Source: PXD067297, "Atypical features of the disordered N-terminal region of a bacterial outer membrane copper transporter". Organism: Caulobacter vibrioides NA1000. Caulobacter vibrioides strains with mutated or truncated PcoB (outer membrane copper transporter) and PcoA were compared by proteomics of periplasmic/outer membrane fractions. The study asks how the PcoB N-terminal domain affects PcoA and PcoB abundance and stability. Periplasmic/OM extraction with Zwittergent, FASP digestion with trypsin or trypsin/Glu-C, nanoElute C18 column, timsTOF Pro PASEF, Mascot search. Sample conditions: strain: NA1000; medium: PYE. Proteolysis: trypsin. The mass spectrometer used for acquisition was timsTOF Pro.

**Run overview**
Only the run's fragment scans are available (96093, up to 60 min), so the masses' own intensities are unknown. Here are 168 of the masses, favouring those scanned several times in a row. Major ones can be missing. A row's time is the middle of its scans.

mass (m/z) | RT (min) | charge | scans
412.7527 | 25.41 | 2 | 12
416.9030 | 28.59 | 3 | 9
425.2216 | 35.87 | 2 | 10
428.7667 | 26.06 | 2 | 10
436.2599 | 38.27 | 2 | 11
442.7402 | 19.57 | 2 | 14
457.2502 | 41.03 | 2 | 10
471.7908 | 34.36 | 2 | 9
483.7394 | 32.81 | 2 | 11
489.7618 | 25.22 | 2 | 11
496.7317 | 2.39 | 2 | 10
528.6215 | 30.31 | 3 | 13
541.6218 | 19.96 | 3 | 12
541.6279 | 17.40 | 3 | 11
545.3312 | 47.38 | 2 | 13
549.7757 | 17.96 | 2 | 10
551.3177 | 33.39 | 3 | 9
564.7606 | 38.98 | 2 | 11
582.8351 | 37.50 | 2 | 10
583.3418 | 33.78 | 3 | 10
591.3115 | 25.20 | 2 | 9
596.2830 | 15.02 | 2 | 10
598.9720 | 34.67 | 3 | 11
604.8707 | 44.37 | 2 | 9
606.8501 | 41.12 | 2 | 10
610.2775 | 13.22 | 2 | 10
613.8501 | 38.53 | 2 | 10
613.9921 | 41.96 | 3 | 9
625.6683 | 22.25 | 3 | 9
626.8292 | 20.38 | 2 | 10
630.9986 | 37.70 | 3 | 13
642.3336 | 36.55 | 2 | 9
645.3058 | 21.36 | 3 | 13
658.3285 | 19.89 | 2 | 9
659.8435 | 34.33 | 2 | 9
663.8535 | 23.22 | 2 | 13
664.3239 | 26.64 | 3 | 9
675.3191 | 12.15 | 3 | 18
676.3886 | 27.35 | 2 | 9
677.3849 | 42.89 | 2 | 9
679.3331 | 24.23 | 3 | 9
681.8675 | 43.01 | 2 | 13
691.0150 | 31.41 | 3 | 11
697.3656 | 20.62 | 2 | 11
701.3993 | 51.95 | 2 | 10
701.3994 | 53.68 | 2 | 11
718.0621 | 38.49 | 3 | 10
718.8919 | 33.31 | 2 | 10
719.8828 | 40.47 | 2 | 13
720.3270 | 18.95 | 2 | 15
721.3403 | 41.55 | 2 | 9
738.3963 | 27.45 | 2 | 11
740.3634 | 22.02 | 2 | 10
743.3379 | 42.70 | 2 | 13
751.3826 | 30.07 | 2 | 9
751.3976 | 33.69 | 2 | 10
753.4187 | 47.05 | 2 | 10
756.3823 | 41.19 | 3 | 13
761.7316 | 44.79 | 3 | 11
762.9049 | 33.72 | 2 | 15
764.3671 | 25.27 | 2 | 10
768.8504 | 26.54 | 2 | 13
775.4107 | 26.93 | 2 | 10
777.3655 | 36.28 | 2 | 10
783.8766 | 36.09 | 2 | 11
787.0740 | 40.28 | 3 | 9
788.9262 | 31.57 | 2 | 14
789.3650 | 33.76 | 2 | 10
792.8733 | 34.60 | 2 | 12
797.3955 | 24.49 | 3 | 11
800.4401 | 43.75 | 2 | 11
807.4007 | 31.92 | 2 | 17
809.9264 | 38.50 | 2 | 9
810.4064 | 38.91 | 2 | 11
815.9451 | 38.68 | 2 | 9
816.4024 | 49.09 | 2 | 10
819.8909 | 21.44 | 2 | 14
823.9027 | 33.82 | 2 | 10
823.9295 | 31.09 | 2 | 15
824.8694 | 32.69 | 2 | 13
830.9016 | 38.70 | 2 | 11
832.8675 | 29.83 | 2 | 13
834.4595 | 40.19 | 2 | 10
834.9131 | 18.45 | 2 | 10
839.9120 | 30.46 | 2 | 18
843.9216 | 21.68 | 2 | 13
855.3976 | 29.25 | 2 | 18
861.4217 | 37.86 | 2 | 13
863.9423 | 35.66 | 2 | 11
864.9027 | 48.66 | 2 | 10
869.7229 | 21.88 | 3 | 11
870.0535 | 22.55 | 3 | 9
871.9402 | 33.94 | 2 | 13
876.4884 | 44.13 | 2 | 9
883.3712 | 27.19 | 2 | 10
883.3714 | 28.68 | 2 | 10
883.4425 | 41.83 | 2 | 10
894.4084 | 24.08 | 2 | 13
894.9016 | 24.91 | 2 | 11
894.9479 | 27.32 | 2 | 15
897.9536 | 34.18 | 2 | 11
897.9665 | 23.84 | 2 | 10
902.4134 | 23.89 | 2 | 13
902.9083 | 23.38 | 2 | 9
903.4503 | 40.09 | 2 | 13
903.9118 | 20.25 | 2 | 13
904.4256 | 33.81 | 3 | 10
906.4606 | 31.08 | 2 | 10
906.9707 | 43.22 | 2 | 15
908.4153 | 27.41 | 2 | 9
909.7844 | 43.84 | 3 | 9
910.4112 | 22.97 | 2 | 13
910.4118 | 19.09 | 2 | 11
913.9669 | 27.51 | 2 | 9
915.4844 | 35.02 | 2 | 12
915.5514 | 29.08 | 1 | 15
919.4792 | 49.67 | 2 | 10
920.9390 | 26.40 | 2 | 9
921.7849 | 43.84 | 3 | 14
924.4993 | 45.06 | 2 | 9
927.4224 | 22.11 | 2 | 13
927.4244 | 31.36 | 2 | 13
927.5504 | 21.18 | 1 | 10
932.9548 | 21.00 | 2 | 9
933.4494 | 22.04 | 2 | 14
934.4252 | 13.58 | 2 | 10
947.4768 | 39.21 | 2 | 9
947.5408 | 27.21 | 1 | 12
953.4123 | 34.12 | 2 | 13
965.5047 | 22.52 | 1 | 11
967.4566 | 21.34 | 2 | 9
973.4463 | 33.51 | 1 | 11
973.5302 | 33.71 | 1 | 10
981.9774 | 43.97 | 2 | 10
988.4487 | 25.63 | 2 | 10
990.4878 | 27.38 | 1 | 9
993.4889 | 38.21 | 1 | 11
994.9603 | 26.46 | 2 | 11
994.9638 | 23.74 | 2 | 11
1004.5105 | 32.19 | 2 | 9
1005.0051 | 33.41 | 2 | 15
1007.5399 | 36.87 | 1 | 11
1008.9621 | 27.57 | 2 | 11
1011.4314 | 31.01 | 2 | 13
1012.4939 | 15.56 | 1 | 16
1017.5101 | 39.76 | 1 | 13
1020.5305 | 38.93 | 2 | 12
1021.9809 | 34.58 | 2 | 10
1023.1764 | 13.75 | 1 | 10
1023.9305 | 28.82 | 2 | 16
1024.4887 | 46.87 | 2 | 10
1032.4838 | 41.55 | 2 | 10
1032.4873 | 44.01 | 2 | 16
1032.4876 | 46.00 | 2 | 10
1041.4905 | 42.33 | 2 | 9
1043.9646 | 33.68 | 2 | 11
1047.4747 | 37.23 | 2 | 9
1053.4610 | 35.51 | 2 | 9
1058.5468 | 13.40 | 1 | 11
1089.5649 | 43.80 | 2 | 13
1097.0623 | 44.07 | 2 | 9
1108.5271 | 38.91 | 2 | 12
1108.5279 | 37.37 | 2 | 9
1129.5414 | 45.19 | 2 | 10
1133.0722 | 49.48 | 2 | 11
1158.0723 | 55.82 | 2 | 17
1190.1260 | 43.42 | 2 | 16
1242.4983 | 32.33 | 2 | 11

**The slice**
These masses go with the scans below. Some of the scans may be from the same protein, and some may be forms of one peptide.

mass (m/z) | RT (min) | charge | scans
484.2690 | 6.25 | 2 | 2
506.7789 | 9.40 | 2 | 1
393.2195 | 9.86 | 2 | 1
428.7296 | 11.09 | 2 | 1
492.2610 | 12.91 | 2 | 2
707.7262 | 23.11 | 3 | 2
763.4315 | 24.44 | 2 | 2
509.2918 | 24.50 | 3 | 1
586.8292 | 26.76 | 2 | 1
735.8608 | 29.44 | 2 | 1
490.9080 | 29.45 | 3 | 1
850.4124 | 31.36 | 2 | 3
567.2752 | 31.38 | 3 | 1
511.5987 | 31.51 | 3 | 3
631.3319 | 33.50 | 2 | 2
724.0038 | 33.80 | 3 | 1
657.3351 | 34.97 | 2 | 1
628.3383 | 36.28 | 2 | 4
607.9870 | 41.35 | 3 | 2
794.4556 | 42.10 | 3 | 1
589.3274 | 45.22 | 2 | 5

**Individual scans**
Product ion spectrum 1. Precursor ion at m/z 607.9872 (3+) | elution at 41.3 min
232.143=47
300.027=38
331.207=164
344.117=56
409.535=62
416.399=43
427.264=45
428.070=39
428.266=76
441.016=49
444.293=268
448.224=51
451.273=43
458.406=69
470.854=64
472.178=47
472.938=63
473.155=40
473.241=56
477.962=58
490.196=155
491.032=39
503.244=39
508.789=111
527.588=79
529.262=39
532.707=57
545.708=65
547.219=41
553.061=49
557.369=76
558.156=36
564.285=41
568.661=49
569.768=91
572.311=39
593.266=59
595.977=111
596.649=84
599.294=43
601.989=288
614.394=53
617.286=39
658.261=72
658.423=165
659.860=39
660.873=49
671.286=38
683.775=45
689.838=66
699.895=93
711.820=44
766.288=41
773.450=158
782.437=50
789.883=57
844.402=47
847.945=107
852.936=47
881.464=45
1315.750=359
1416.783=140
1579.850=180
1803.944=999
Sequences that fit:
1. QNYTWLDKDTLLVGR [confident]
Fragment assignments: 1315.750 is y11, 601.989 is precursor-H2O+++, 444.293 is y4, 1579.850 is y13, 658.423 is y6, 331.207 is y3, 773.450 is y7, 490.196 is b4-NH3, 1416.783 is y12, 508.789 is y9++, 699.895 is y12-H2O++, 557.369 is y5, 689.838 is b11++, 232.143 is y2, 427.264 is y4-NH3, 451.273 is y8++

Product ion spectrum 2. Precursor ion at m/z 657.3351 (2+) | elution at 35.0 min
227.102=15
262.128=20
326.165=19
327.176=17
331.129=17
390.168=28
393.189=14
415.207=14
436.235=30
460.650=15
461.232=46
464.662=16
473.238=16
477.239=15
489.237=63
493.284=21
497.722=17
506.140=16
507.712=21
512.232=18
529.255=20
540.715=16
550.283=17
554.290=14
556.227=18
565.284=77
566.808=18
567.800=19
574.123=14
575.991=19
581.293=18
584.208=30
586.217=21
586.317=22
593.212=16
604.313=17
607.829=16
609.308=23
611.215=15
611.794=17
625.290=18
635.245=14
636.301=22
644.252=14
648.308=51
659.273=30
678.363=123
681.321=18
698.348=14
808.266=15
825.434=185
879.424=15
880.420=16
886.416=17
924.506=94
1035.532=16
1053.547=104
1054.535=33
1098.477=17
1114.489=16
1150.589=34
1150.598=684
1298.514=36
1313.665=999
Sequences that fit:
1. YPEVFIETSTK [confident]
Fragment assignments: 1313.665 is precursor, 1150.598 is y10, 825.434 is y7, 678.363 is y6, 1053.547 is y9, 924.506 is y8, 565.284 is y5, 489.237 is b4, 436.235 is y4, 390.168 is b3, 636.301 is b5, 566.808 is y10-H2O++, 1035.532 is y9-H2O, 473.238 is int. PEVF, 227.102 is int. PE

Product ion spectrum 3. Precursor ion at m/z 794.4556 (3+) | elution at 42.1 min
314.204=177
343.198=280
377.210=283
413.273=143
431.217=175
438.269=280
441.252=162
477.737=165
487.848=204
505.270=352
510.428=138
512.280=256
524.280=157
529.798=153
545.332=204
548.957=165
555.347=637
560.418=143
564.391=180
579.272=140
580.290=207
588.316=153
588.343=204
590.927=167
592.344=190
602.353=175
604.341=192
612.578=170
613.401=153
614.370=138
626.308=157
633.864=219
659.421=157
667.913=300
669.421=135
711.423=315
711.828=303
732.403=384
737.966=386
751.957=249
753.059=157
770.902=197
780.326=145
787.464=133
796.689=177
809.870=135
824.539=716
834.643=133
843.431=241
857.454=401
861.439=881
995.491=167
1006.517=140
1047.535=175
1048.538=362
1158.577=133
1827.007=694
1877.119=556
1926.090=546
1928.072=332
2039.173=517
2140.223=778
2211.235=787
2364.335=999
Sequences that fit:
1. AVATLVLRPTALQSVEQVQTTR [confident]
Fragment assignments: 861.439 is y7, 2211.235 is y20, 2140.223 is y19, 824.539 is b8, 1827.007 is y16, 555.347 is b6, 1877.119 is b18, 1926.090 is y17, 2039.173 is y18, 857.454 is y15++, 732.403 is y6, 505.270 is y4, 711.423 is b14++, 667.913 is b13++, 377.210 is y3, 343.198 is b4, 438.269 is b5-H2O, 751.957 is b15-H2O++, 843.431 is y7-H2O, 770.902 is y14-NH3++, 604.341 is y5, 431.217 is y7++, 1047.535 is y9, 524.280 is y9++, 1158.577 is y10-NH3

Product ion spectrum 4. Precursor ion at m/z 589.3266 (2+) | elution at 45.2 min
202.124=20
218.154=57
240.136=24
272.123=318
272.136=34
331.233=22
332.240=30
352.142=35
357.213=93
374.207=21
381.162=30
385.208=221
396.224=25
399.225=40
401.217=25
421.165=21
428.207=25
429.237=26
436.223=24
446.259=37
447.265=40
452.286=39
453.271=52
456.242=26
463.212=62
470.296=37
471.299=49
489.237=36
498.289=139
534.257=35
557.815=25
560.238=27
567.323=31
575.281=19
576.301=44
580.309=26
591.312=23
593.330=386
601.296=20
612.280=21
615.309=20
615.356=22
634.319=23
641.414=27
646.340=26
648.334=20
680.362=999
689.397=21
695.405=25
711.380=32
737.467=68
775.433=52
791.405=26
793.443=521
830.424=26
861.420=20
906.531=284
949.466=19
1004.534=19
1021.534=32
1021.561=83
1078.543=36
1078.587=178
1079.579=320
Sequences that fit:
1. VGDLISFDLAK [confident]
Fragment assignments: 680.362 is y6, 793.443 is y7, 593.330 is y5, 272.123 is b3, 906.531 is y8, 385.208 is b4, 1078.587 is y10, 498.289 is b5, 357.213 is a4, 1021.561 is y9, 218.154 is y2, 775.433 is y7-H2O, 576.301 is y5-NH3, 399.225 is int. GDLI, 446.259 is y4, 470.296 is a5, 567.323 is b6-H2O, 429.237 is y4-NH3, 331.233 is y3, 1004.534 is y9-NH3

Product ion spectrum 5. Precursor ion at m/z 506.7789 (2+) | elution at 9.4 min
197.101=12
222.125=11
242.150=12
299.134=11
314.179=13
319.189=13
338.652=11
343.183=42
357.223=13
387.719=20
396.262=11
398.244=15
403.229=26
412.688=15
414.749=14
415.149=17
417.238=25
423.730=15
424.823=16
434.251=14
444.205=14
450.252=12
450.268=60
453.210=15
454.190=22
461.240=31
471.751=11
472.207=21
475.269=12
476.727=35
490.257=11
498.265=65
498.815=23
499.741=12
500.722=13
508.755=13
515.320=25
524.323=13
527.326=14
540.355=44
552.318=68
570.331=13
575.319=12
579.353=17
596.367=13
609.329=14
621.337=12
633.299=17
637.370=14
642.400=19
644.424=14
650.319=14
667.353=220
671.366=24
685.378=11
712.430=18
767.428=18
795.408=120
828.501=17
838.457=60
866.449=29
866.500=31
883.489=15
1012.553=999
Sequences that fit:
1. RGQPLDQAK [probable]
Fragment assignments: 1012.553 is precursor, 667.353 is b6, 795.408 is b7, 552.318 is b5, 498.265 is precursor-NH3++, 838.457 is y8-H2O, 461.240 is y4, 866.449 is b8, 671.366 is y6, 444.205 is y4-NH3, 650.319 is b6-NH3, 197.101 is b2-NH3

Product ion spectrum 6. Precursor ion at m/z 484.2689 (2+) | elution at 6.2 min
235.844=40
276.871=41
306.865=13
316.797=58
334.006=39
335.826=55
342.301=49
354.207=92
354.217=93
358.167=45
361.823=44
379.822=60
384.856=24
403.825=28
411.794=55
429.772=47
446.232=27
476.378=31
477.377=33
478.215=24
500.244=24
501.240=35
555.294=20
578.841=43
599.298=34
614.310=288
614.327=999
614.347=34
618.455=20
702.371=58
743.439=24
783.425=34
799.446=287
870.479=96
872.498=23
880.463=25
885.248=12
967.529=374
Sequences that fit:
1. PAGKPAAEAR [likely]
Fragment assignments: 614.327 is y6, 967.529 is precursor, 799.446 is y8, 870.479 is y9, 354.217 is b4, 358.167 is y3-NH3, 446.232 is y4, 500.244 is y5-NH3

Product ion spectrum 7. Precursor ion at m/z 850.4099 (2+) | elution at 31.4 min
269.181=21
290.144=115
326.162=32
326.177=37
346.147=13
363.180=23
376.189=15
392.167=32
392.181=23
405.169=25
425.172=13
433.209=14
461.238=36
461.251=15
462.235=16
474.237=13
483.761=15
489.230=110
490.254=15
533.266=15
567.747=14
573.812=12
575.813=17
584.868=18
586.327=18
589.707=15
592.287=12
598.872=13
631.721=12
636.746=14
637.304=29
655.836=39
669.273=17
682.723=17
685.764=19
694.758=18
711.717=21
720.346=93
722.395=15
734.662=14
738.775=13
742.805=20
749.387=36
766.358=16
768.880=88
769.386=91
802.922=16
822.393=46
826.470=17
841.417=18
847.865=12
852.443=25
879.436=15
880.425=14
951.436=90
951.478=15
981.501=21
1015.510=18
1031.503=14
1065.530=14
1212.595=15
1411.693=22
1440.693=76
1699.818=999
Compared with scan 2, the neutral mass is about 386.15 Da heavier. Shared peaks include that scan's b4. Shifted by that mass: that scan's y4 to 822.393 (y7 here), y5 to 951.436 (y8 here).
Sequences that fit:
1. YPEVFIETSTKDDR [confident]
Fragment assignments: 1699.818 is precursor, 290.144 is y2, 489.230 is b4, 720.346 is y12++, 769.386 is y13++ isotope, 951.436 is y8, 768.880 is y13++, 822.393 is y7, 655.836 is y11++, 461.238 is a4, 749.387 is b6, 405.169 is y3, 841.417 is precursor-H2O++, 533.266 is y4, 376.189 is int. EVF

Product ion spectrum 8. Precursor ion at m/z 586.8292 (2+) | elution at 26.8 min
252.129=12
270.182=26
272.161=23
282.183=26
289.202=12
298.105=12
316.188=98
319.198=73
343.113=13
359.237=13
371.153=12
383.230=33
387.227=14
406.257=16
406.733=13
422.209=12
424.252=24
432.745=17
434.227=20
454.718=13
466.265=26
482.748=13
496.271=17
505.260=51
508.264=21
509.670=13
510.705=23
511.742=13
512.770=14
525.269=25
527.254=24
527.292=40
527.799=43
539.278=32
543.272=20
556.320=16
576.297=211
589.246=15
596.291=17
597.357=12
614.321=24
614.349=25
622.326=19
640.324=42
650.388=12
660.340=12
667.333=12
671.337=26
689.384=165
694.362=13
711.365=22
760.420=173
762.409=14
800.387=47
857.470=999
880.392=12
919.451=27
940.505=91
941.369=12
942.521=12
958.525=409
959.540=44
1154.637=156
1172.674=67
Sequences that fit:
1. TLTPAIAADTAK [confident]
Fragment assignments: 857.470 is y9, 958.525 is y10, 576.297 is y6, 760.420 is y8, 689.384 is y7, 316.188 is b3, 940.505 is y10-H2O, 319.198 is y3, 505.260 is y5, 527.799 is y11-NH3++, 527.292 is y11-H2O++, 383.230 is int. LTPA, 539.278 is int. PAIAAD, 466.265 is b5-H2O, 282.183 is int. PAI, 434.227 is y4, 597.357 is b6, 650.388 is b7-H2O

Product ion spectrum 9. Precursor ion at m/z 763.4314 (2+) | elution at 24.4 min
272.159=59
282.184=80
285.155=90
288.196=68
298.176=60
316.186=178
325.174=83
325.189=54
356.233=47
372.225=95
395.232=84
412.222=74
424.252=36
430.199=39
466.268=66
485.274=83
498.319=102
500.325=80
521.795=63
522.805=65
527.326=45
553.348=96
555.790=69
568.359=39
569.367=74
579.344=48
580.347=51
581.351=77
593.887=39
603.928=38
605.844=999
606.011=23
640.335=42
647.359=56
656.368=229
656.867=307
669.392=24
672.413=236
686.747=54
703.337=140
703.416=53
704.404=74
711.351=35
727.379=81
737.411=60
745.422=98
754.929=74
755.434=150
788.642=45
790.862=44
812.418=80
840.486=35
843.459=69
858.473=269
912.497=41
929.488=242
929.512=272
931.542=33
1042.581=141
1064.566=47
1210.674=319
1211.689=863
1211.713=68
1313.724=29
Relative to scan 8, the neutral mass is about 353.20 Da heavier. Recurring here: scan 8's b3. Shifted by that mass: scan 8's y3 to 672.413 (y7 here), y5 to 858.473 (y9 here), y6 to 929.512 (y10 here), y7 to 1042.581 (y11 here), y9 to 1210.674 (y13 here).
Sequences that fit:
1. TLTPAIAADTAKPAGK [confident]
Fragment assignments: 605.844 is y13++, 1210.674 is y13, 656.867 is y14++ isotope, 929.512 is y10, 858.473 is y9, 672.413 is y7, 656.368 is y14++, 316.186 is b3, 1042.581 is y11, 372.225 is y4, 395.232 is b4-H2O, 500.325 is y5, 704.404 is y15-NH3++, 754.929 is precursor-NH3++, 288.196 is a3, 466.268 is b5-H2O, 521.795 is y11++, 298.176 is b3-H2O, 647.359 is y14-H2O++, 579.344 is b6-H2O

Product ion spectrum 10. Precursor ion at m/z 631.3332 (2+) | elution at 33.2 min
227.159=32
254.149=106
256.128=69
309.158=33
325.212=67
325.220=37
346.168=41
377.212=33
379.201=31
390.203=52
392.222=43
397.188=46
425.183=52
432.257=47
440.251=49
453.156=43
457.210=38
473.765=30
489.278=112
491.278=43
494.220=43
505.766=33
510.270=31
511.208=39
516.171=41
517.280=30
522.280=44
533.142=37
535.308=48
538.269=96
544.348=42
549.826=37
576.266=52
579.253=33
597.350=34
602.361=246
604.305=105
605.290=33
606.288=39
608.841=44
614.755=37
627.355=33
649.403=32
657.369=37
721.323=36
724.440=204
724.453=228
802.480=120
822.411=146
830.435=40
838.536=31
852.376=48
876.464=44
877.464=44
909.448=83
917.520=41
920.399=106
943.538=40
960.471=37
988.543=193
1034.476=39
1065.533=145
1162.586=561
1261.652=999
Sequences that fit:
1. VPGVSFAGDGSLR [confident]
Fragment assignments: 1261.652 is precursor, 1162.586 is y12, 822.411 is y8, 1065.533 is y11, 254.149 is b3, 604.305 is y6, 909.448 is y9, 440.251 is b5, 432.257 is y4
Probably co-isolated: SSVADSLIVASGR, charge 2, m/z 631.34; its peaks: 489.278 is y5, 602.361 is y6, 802.480 is y8, 988.543 is y10

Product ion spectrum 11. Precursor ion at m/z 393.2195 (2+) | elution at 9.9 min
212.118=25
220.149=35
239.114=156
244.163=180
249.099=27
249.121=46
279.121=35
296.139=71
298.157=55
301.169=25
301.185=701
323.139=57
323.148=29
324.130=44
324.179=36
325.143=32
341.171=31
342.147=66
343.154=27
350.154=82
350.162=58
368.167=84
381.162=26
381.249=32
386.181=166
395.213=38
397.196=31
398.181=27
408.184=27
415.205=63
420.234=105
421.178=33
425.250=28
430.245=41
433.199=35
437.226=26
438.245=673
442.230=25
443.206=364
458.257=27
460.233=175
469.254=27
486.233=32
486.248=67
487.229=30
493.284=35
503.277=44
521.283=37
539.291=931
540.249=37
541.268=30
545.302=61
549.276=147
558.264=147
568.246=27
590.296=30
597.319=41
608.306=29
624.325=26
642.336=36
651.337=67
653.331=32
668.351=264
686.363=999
Sequences that fit:
1. VFTHGPK [confident]
Fragment assignments: 686.363 is y6, 539.291 is y5, 301.185 is y3, 438.245 is y4, 668.351 is y6-H2O, 244.163 is y2, 386.181 is int. FTH, 239.114 is int. TH, 420.234 is y4-H2O, 249.121 is int. FT, 521.283 is y5-H2O

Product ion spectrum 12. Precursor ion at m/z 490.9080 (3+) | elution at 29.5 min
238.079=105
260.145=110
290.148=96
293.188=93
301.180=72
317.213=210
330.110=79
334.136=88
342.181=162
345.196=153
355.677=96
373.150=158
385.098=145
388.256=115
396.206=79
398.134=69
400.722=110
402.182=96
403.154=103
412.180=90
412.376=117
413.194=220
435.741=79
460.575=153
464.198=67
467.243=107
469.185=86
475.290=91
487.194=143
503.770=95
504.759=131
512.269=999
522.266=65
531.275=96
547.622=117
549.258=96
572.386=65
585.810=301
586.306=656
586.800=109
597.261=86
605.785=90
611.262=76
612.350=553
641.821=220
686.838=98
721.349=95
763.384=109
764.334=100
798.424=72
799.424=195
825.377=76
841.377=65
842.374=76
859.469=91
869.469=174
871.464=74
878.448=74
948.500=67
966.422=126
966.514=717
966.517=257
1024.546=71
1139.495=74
Sequences that fit:
1. GGGEFGPAWHSAGLK [confident]
Fragment assignments: 512.269 is y10++, 612.350 is y6, 585.810 is y11++, 966.517 is y9, 641.821 is y12-NH3++, 317.213 is y3, 869.469 is y8, 487.194 is b6-H2O, 388.256 is y4, 475.290 is y5, 597.261 is b13-H2O++, 798.424 is y7, 948.500 is y9-H2O, 841.377 is b9-H2O

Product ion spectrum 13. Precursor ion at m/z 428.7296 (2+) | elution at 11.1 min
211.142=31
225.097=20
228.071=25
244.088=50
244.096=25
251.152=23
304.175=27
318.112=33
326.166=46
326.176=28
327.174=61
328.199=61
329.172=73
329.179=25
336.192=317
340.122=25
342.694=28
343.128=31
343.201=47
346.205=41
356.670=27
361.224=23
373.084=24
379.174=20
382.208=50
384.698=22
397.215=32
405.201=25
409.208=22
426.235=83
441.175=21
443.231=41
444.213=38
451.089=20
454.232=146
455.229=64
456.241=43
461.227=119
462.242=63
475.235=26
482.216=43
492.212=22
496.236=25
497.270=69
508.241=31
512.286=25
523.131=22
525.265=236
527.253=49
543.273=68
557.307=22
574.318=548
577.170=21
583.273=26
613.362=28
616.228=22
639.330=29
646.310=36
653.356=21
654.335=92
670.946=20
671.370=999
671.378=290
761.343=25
Sequences that fit:
1. GQPLDQAK [confident]
Fragment assignments: 671.370 is y6, 574.318 is y5, 336.192 is y6++, 525.265 is int. PLDQA, 454.232 is int. QPLD, 461.227 is y4, 654.335 is y6-NH3, 328.199 is y3-H2O, 443.231 is y4-H2O, 346.205 is y3, 444.213 is y4-NH3, 211.142 is int. PL, 329.179 is y3-NH3, 653.356 is y6-H2O

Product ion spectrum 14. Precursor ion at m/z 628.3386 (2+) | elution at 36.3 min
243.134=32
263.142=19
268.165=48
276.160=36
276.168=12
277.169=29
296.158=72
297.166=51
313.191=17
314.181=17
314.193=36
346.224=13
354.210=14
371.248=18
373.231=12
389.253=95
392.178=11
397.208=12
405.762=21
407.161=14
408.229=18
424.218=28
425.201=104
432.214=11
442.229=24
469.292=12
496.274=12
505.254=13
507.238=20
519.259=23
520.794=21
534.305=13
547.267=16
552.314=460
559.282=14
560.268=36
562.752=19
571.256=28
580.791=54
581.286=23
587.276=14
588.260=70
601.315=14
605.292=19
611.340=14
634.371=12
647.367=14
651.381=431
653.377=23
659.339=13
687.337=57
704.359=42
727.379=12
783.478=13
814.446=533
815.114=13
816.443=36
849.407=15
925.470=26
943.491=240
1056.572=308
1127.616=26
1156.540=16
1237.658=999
Sequences that fit:
1. QALEYVYLTR [confident]
Fragment assignments: 814.446 is y6, 552.314 is y4, 651.381 is y5, 1056.572 is y8, 943.491 is y7, 425.201 is b4-NH3, 389.253 is y3, 296.158 is b3-NH3, 588.260 is b5-NH3, 687.337 is b6-NH3, 704.359 is b6, 243.134 is int. LE, 424.218 is b4-H2O, 925.470 is y7-H2O, 1127.616 is y9, 442.229 is b4, 263.142 is int. YV, 605.292 is b5, 313.191 is b3, 849.407 is b7-H2O, 587.276 is b5-H2O, 534.305 is y4-H2O, 276.168 is y2

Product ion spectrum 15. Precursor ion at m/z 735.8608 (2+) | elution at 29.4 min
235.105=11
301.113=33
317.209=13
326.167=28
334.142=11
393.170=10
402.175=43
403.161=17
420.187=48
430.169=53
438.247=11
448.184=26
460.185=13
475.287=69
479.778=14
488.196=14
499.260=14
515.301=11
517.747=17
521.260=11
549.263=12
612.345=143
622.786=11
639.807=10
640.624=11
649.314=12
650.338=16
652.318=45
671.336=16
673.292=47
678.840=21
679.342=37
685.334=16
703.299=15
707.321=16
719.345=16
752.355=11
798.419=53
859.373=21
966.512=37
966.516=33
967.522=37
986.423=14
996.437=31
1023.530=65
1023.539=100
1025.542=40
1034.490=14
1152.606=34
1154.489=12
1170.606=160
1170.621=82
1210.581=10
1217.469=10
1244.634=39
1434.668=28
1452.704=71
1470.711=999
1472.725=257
The same neutral mass as scan 12, in a different charge state and at about the same time. The peaks in common include that scan's y5, y6, y7 and y9.
Sequences that fit:
1. GGGEFGPAWHSAGLK [confident]
Fragment assignments: 1470.711 is precursor, 1170.606 is y11, 612.345 is y6, 1023.539 is y10, 475.287 is y5, 430.169 is b5-H2O, 798.419 is y7, 420.187 is a5, 673.292 is b8, 967.522 is y9 isotope, 1152.606 is y11-H2O, 301.113 is b4, 966.516 is y9, 996.437 is b10, 448.184 is b5, 678.840 is y13++, 859.373 is b9, 650.338 is y12++, 1154.489 is b12, 334.142 is int. GEF

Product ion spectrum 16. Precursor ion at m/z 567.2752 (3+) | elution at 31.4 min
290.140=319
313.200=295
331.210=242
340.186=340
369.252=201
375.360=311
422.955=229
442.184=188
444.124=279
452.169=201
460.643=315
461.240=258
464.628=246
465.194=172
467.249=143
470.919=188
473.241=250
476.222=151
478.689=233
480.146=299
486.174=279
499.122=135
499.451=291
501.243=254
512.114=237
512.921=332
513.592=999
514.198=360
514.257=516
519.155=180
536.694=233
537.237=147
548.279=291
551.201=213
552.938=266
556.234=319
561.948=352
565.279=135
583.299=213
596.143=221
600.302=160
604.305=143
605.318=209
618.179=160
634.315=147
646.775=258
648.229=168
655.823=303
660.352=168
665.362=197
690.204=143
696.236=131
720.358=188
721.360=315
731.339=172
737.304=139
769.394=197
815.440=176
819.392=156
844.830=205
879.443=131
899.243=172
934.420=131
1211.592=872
Sequences that fit:
1. YPEVFIETSTKDDR [probable]
Fragment assignments: 1211.592 is y10, 512.921 is y13+++, 721.360 is y6, 655.823 is y11++, 720.358 is y12++, 476.222 is y8++, 634.315 is y5, 934.420 is y8-NH3

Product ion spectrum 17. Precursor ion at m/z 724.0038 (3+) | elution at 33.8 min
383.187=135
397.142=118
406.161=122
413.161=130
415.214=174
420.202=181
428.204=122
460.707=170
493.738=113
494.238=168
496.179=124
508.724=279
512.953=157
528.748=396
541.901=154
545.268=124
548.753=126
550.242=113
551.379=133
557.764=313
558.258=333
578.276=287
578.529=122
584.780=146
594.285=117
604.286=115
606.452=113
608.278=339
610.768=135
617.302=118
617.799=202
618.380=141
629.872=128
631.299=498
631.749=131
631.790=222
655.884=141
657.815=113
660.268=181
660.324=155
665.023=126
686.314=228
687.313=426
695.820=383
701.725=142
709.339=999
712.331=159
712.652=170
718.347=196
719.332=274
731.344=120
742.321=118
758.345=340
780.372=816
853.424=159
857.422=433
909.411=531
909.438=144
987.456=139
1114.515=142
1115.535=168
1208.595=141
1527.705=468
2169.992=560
Sequences that fit:
1. FDASTHVVEQFEATSTDGTK [probable]
Fragment assignments: 709.339 is y7, 780.372 is y8, 2169.992 is precursor, 909.411 is y9, 631.299 is b11++, 857.422 is b8, 687.313 is b12-NH3++, 528.748 is y10++, 695.820 is b12++, 758.345 is b7, 608.278 is y6, 557.764 is b10++, 420.202 is y4, 1114.515 is b10, 548.753 is b10-H2O++, 731.344 is b13++, 493.738 is b9++

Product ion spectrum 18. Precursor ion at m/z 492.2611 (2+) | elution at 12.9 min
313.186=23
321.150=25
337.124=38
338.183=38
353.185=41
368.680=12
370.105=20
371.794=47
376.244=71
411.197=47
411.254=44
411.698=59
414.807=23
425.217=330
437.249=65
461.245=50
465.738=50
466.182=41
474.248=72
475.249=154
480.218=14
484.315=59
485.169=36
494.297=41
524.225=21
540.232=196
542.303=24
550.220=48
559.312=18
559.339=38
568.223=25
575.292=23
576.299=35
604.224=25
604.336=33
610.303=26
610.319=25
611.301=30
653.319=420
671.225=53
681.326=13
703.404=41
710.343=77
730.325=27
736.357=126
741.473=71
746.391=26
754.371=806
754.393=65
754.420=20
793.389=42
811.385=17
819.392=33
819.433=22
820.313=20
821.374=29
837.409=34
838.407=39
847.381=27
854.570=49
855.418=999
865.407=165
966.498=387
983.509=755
Sequences that fit:
1. KTTLDSYR [confident]
Fragment assignments: 855.418 is y7, 754.371 is y6, 983.509 is precursor, 653.319 is y5, 425.217 is y3, 540.232 is y4, 736.357 is y6-H2O, 838.407 is y7-NH3, 338.183 is y2, 837.409 is y7-H2O, 321.150 is y2-NH3, 313.186 is b3-H2O, 559.312 is b5, 368.680 is y6-H2O++

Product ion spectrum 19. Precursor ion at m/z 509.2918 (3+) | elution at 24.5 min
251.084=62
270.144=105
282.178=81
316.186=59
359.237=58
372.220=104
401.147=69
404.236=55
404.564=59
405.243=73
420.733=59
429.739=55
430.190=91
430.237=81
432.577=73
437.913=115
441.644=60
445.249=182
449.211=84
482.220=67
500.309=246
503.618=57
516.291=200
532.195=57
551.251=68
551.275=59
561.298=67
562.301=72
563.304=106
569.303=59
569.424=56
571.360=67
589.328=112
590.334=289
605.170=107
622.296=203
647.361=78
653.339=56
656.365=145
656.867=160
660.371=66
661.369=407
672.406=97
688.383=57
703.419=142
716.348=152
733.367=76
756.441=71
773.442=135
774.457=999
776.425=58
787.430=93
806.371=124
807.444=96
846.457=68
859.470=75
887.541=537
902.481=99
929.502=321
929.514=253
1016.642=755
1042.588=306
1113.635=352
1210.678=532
Same neutral mass as scan 9, in a different charge state and at about the same time. The peaks in common include scan 9's b3, y4, y7, y10, y11, y13 and y14++.
Sequences that fit:
1. TLTPAIAADTAKPAGK [confident]
Fragment assignments: 1210.678 is y13, 1113.635 is y12, 929.502 is y10, 1042.588 is y11, 500.309 is y5, 656.867 is y14++ isotope, 656.365 is y14++, 437.913 is y14+++, 270.144 is int. TPA, 372.220 is y4, 672.406 is y7, 787.430 is y8, 647.361 is y14-H2O++, 571.360 is y6, 569.303 is b12-NH3++, 316.186 is b3, 420.733 is y9-H2O++, 503.618 is precursor-NH3+++, 429.739 is y9++

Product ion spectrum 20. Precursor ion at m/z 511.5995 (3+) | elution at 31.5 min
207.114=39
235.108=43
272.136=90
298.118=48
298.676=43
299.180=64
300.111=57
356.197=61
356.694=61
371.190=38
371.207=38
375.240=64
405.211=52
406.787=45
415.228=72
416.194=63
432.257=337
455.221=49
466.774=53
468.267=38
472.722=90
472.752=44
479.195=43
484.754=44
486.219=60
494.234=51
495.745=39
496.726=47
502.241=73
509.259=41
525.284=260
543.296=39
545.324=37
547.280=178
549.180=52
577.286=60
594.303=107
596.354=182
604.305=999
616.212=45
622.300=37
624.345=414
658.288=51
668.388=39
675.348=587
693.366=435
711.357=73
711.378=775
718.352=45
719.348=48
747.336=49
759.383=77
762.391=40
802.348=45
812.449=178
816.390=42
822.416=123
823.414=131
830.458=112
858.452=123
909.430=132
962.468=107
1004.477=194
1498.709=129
Relative to scan 10, this peptide measures about 271.12 Da heavier. The peaks in common include that scan's y4, y6, y8 and y9. Moved by the same mass: scan 10's b3 to 525.284 (b5 here), b5 to 711.378 (b7 here).
Sequences that fit:
1. DRVPGVSFAGDGSLR [confident]
Fragment assignments: 604.305 is y6, 711.378 is b7, 675.348 is y7, 693.366 is b7-H2O, 624.345 is b6, 432.257 is y4, 525.284 is b5, 596.354 is a6, 547.280 is y5, 909.430 is y9, 822.416 is y8, 858.452 is b8, 830.458 is a8, 272.136 is b2, 415.228 is y4-NH3, 375.240 is y3, 356.197 is b7++, 405.211 is int. VSFA, 455.221 is y9++, 484.754 is b10-H2O++, 235.108 is int. SF, 495.745 is y10-H2O++, 207.114 is int. SF-CO, 371.207 is b3

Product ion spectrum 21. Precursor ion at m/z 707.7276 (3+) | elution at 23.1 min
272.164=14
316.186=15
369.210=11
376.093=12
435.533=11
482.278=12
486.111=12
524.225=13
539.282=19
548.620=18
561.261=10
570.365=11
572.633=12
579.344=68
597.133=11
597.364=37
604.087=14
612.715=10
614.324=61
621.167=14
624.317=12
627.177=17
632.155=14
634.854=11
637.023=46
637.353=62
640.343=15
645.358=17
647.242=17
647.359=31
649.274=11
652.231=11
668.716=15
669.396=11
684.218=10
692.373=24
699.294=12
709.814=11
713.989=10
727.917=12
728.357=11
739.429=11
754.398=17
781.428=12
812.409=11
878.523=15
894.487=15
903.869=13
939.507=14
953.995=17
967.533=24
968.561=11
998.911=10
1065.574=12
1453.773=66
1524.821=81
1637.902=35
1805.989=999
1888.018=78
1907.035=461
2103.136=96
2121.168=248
Relative to scan 19, this peptide measures about 595.31 Da heavier. Shared peaks include scan 19's b3. Moved by the same mass: scan 19's y4 to 967.533 (y10 here), y10 to 1524.821 (y16 here), y11 to 1637.902 (y17 here), y13 to 1805.989 (y19 here).
Sequences that fit:
1. TLTPAIAADTAKPAGKPAAEAR [probable]
Fragment assignments: 1805.989 is y19, 1907.035 is y20, 2121.168 is precursor, 1524.821 is y16, 579.344 is b6-H2O, 1453.773 is y15, 614.324 is y6, 597.364 is b6, 1637.902 is y17, 967.533 is y10, 539.282 is int. PAIAAD, 754.398 is y16-NH3++, 316.186 is b3, 894.487 is y19-H2O++, 781.428 is y8-H2O, 739.429 is b8

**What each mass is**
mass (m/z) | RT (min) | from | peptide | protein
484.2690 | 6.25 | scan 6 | PAGKPAAEAR (uncertain) | Serine protease, peptidase family S9A (A0A0H3CD87), if the peptide is right
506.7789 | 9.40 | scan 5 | RGQPLDQAK | Serine protease, peptidase family S9A (A0A0H3CD87)
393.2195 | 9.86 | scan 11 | VFTHGPK | Serine protease, peptidase family S9A (A0A0H3CD87)
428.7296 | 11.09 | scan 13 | GQPLDQAK | Serine protease, peptidase family S9A (A0A0H3CD87)
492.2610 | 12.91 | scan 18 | KTTLDSYR | Serine protease, peptidase family S9A (A0A0H3CD87)
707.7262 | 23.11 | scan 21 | TLTPAIAADTAKPAGKPAAEAR | Serine protease, peptidase family S9A (A0A0H3CD87)
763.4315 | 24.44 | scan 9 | TLTPAIAADTAKPAGK | Serine protease, peptidase family S9A (A0A0H3CD87)
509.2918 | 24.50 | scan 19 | TLTPAIAADTAKPAGK | Serine protease, peptidase family S9A (A0A0H3CD87)
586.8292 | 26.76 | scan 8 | TLTPAIAADTAK | Serine protease, peptidase family S9A (A0A0H3CD87)
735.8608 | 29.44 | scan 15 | GGGEFGPAWHSAGLK | Serine protease, peptidase family S9A (A0A0H3CD87)
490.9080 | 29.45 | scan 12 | GGGEFGPAWHSAGLK | Serine protease, peptidase family S9A (A0A0H3CD87)
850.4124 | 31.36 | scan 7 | YPEVFIETSTKDDR | Serine protease, peptidase family S9A (A0A0H3CD87)
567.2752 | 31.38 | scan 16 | YPEVFIETSTKDDR | Serine protease, peptidase family S9A (A0A0H3CD87)
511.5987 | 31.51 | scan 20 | DRVPGVSFAGDGSLR | Serine protease, peptidase family S9A (A0A0H3CD87)
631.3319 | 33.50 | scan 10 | VPGVSFAGDGSLR | Serine protease, peptidase family S9A (A0A0H3CD87)
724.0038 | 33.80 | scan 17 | FDASTHVVEQFEATSTDGTK | Serine protease, peptidase family S9A (A0A0H3CD87)
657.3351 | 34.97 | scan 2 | YPEVFIETSTK | Serine protease, peptidase family S9A (A0A0H3CD87)
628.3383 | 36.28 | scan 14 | QALEYVYLTR | Serine protease, peptidase family S9A (A0A0H3CD87)
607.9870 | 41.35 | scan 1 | QNYTWLDKDTLLVGR | Serine protease, peptidase family S9A (A0A0H3CD87)
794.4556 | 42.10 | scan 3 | AVATLVLRPTALQSVEQVQTTR | Serine protease, peptidase family S9A (A0A0H3CD87)
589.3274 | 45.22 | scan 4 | VGDLISFDLAK | Serine protease, peptidase family S9A (A0A0H3CD87)

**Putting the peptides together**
- Scans 1, 2, 3, 4, 5, 7, 8, 9, 10, 11, 12, 13, 14, 15, 16, 17, 18, 19, 20 and 21: 17 peptides of Serine protease, peptidase family S9A (CCNA_03802, A0A0H3CD87). These scans cover residues 16-37, 96-110, 125-132, 206-220, 241-249, 331-341, 349-370, 387-393, 453-472, 529-543, 649-662 and 705-714 of its 718 residues. Scan 6 may belong here too.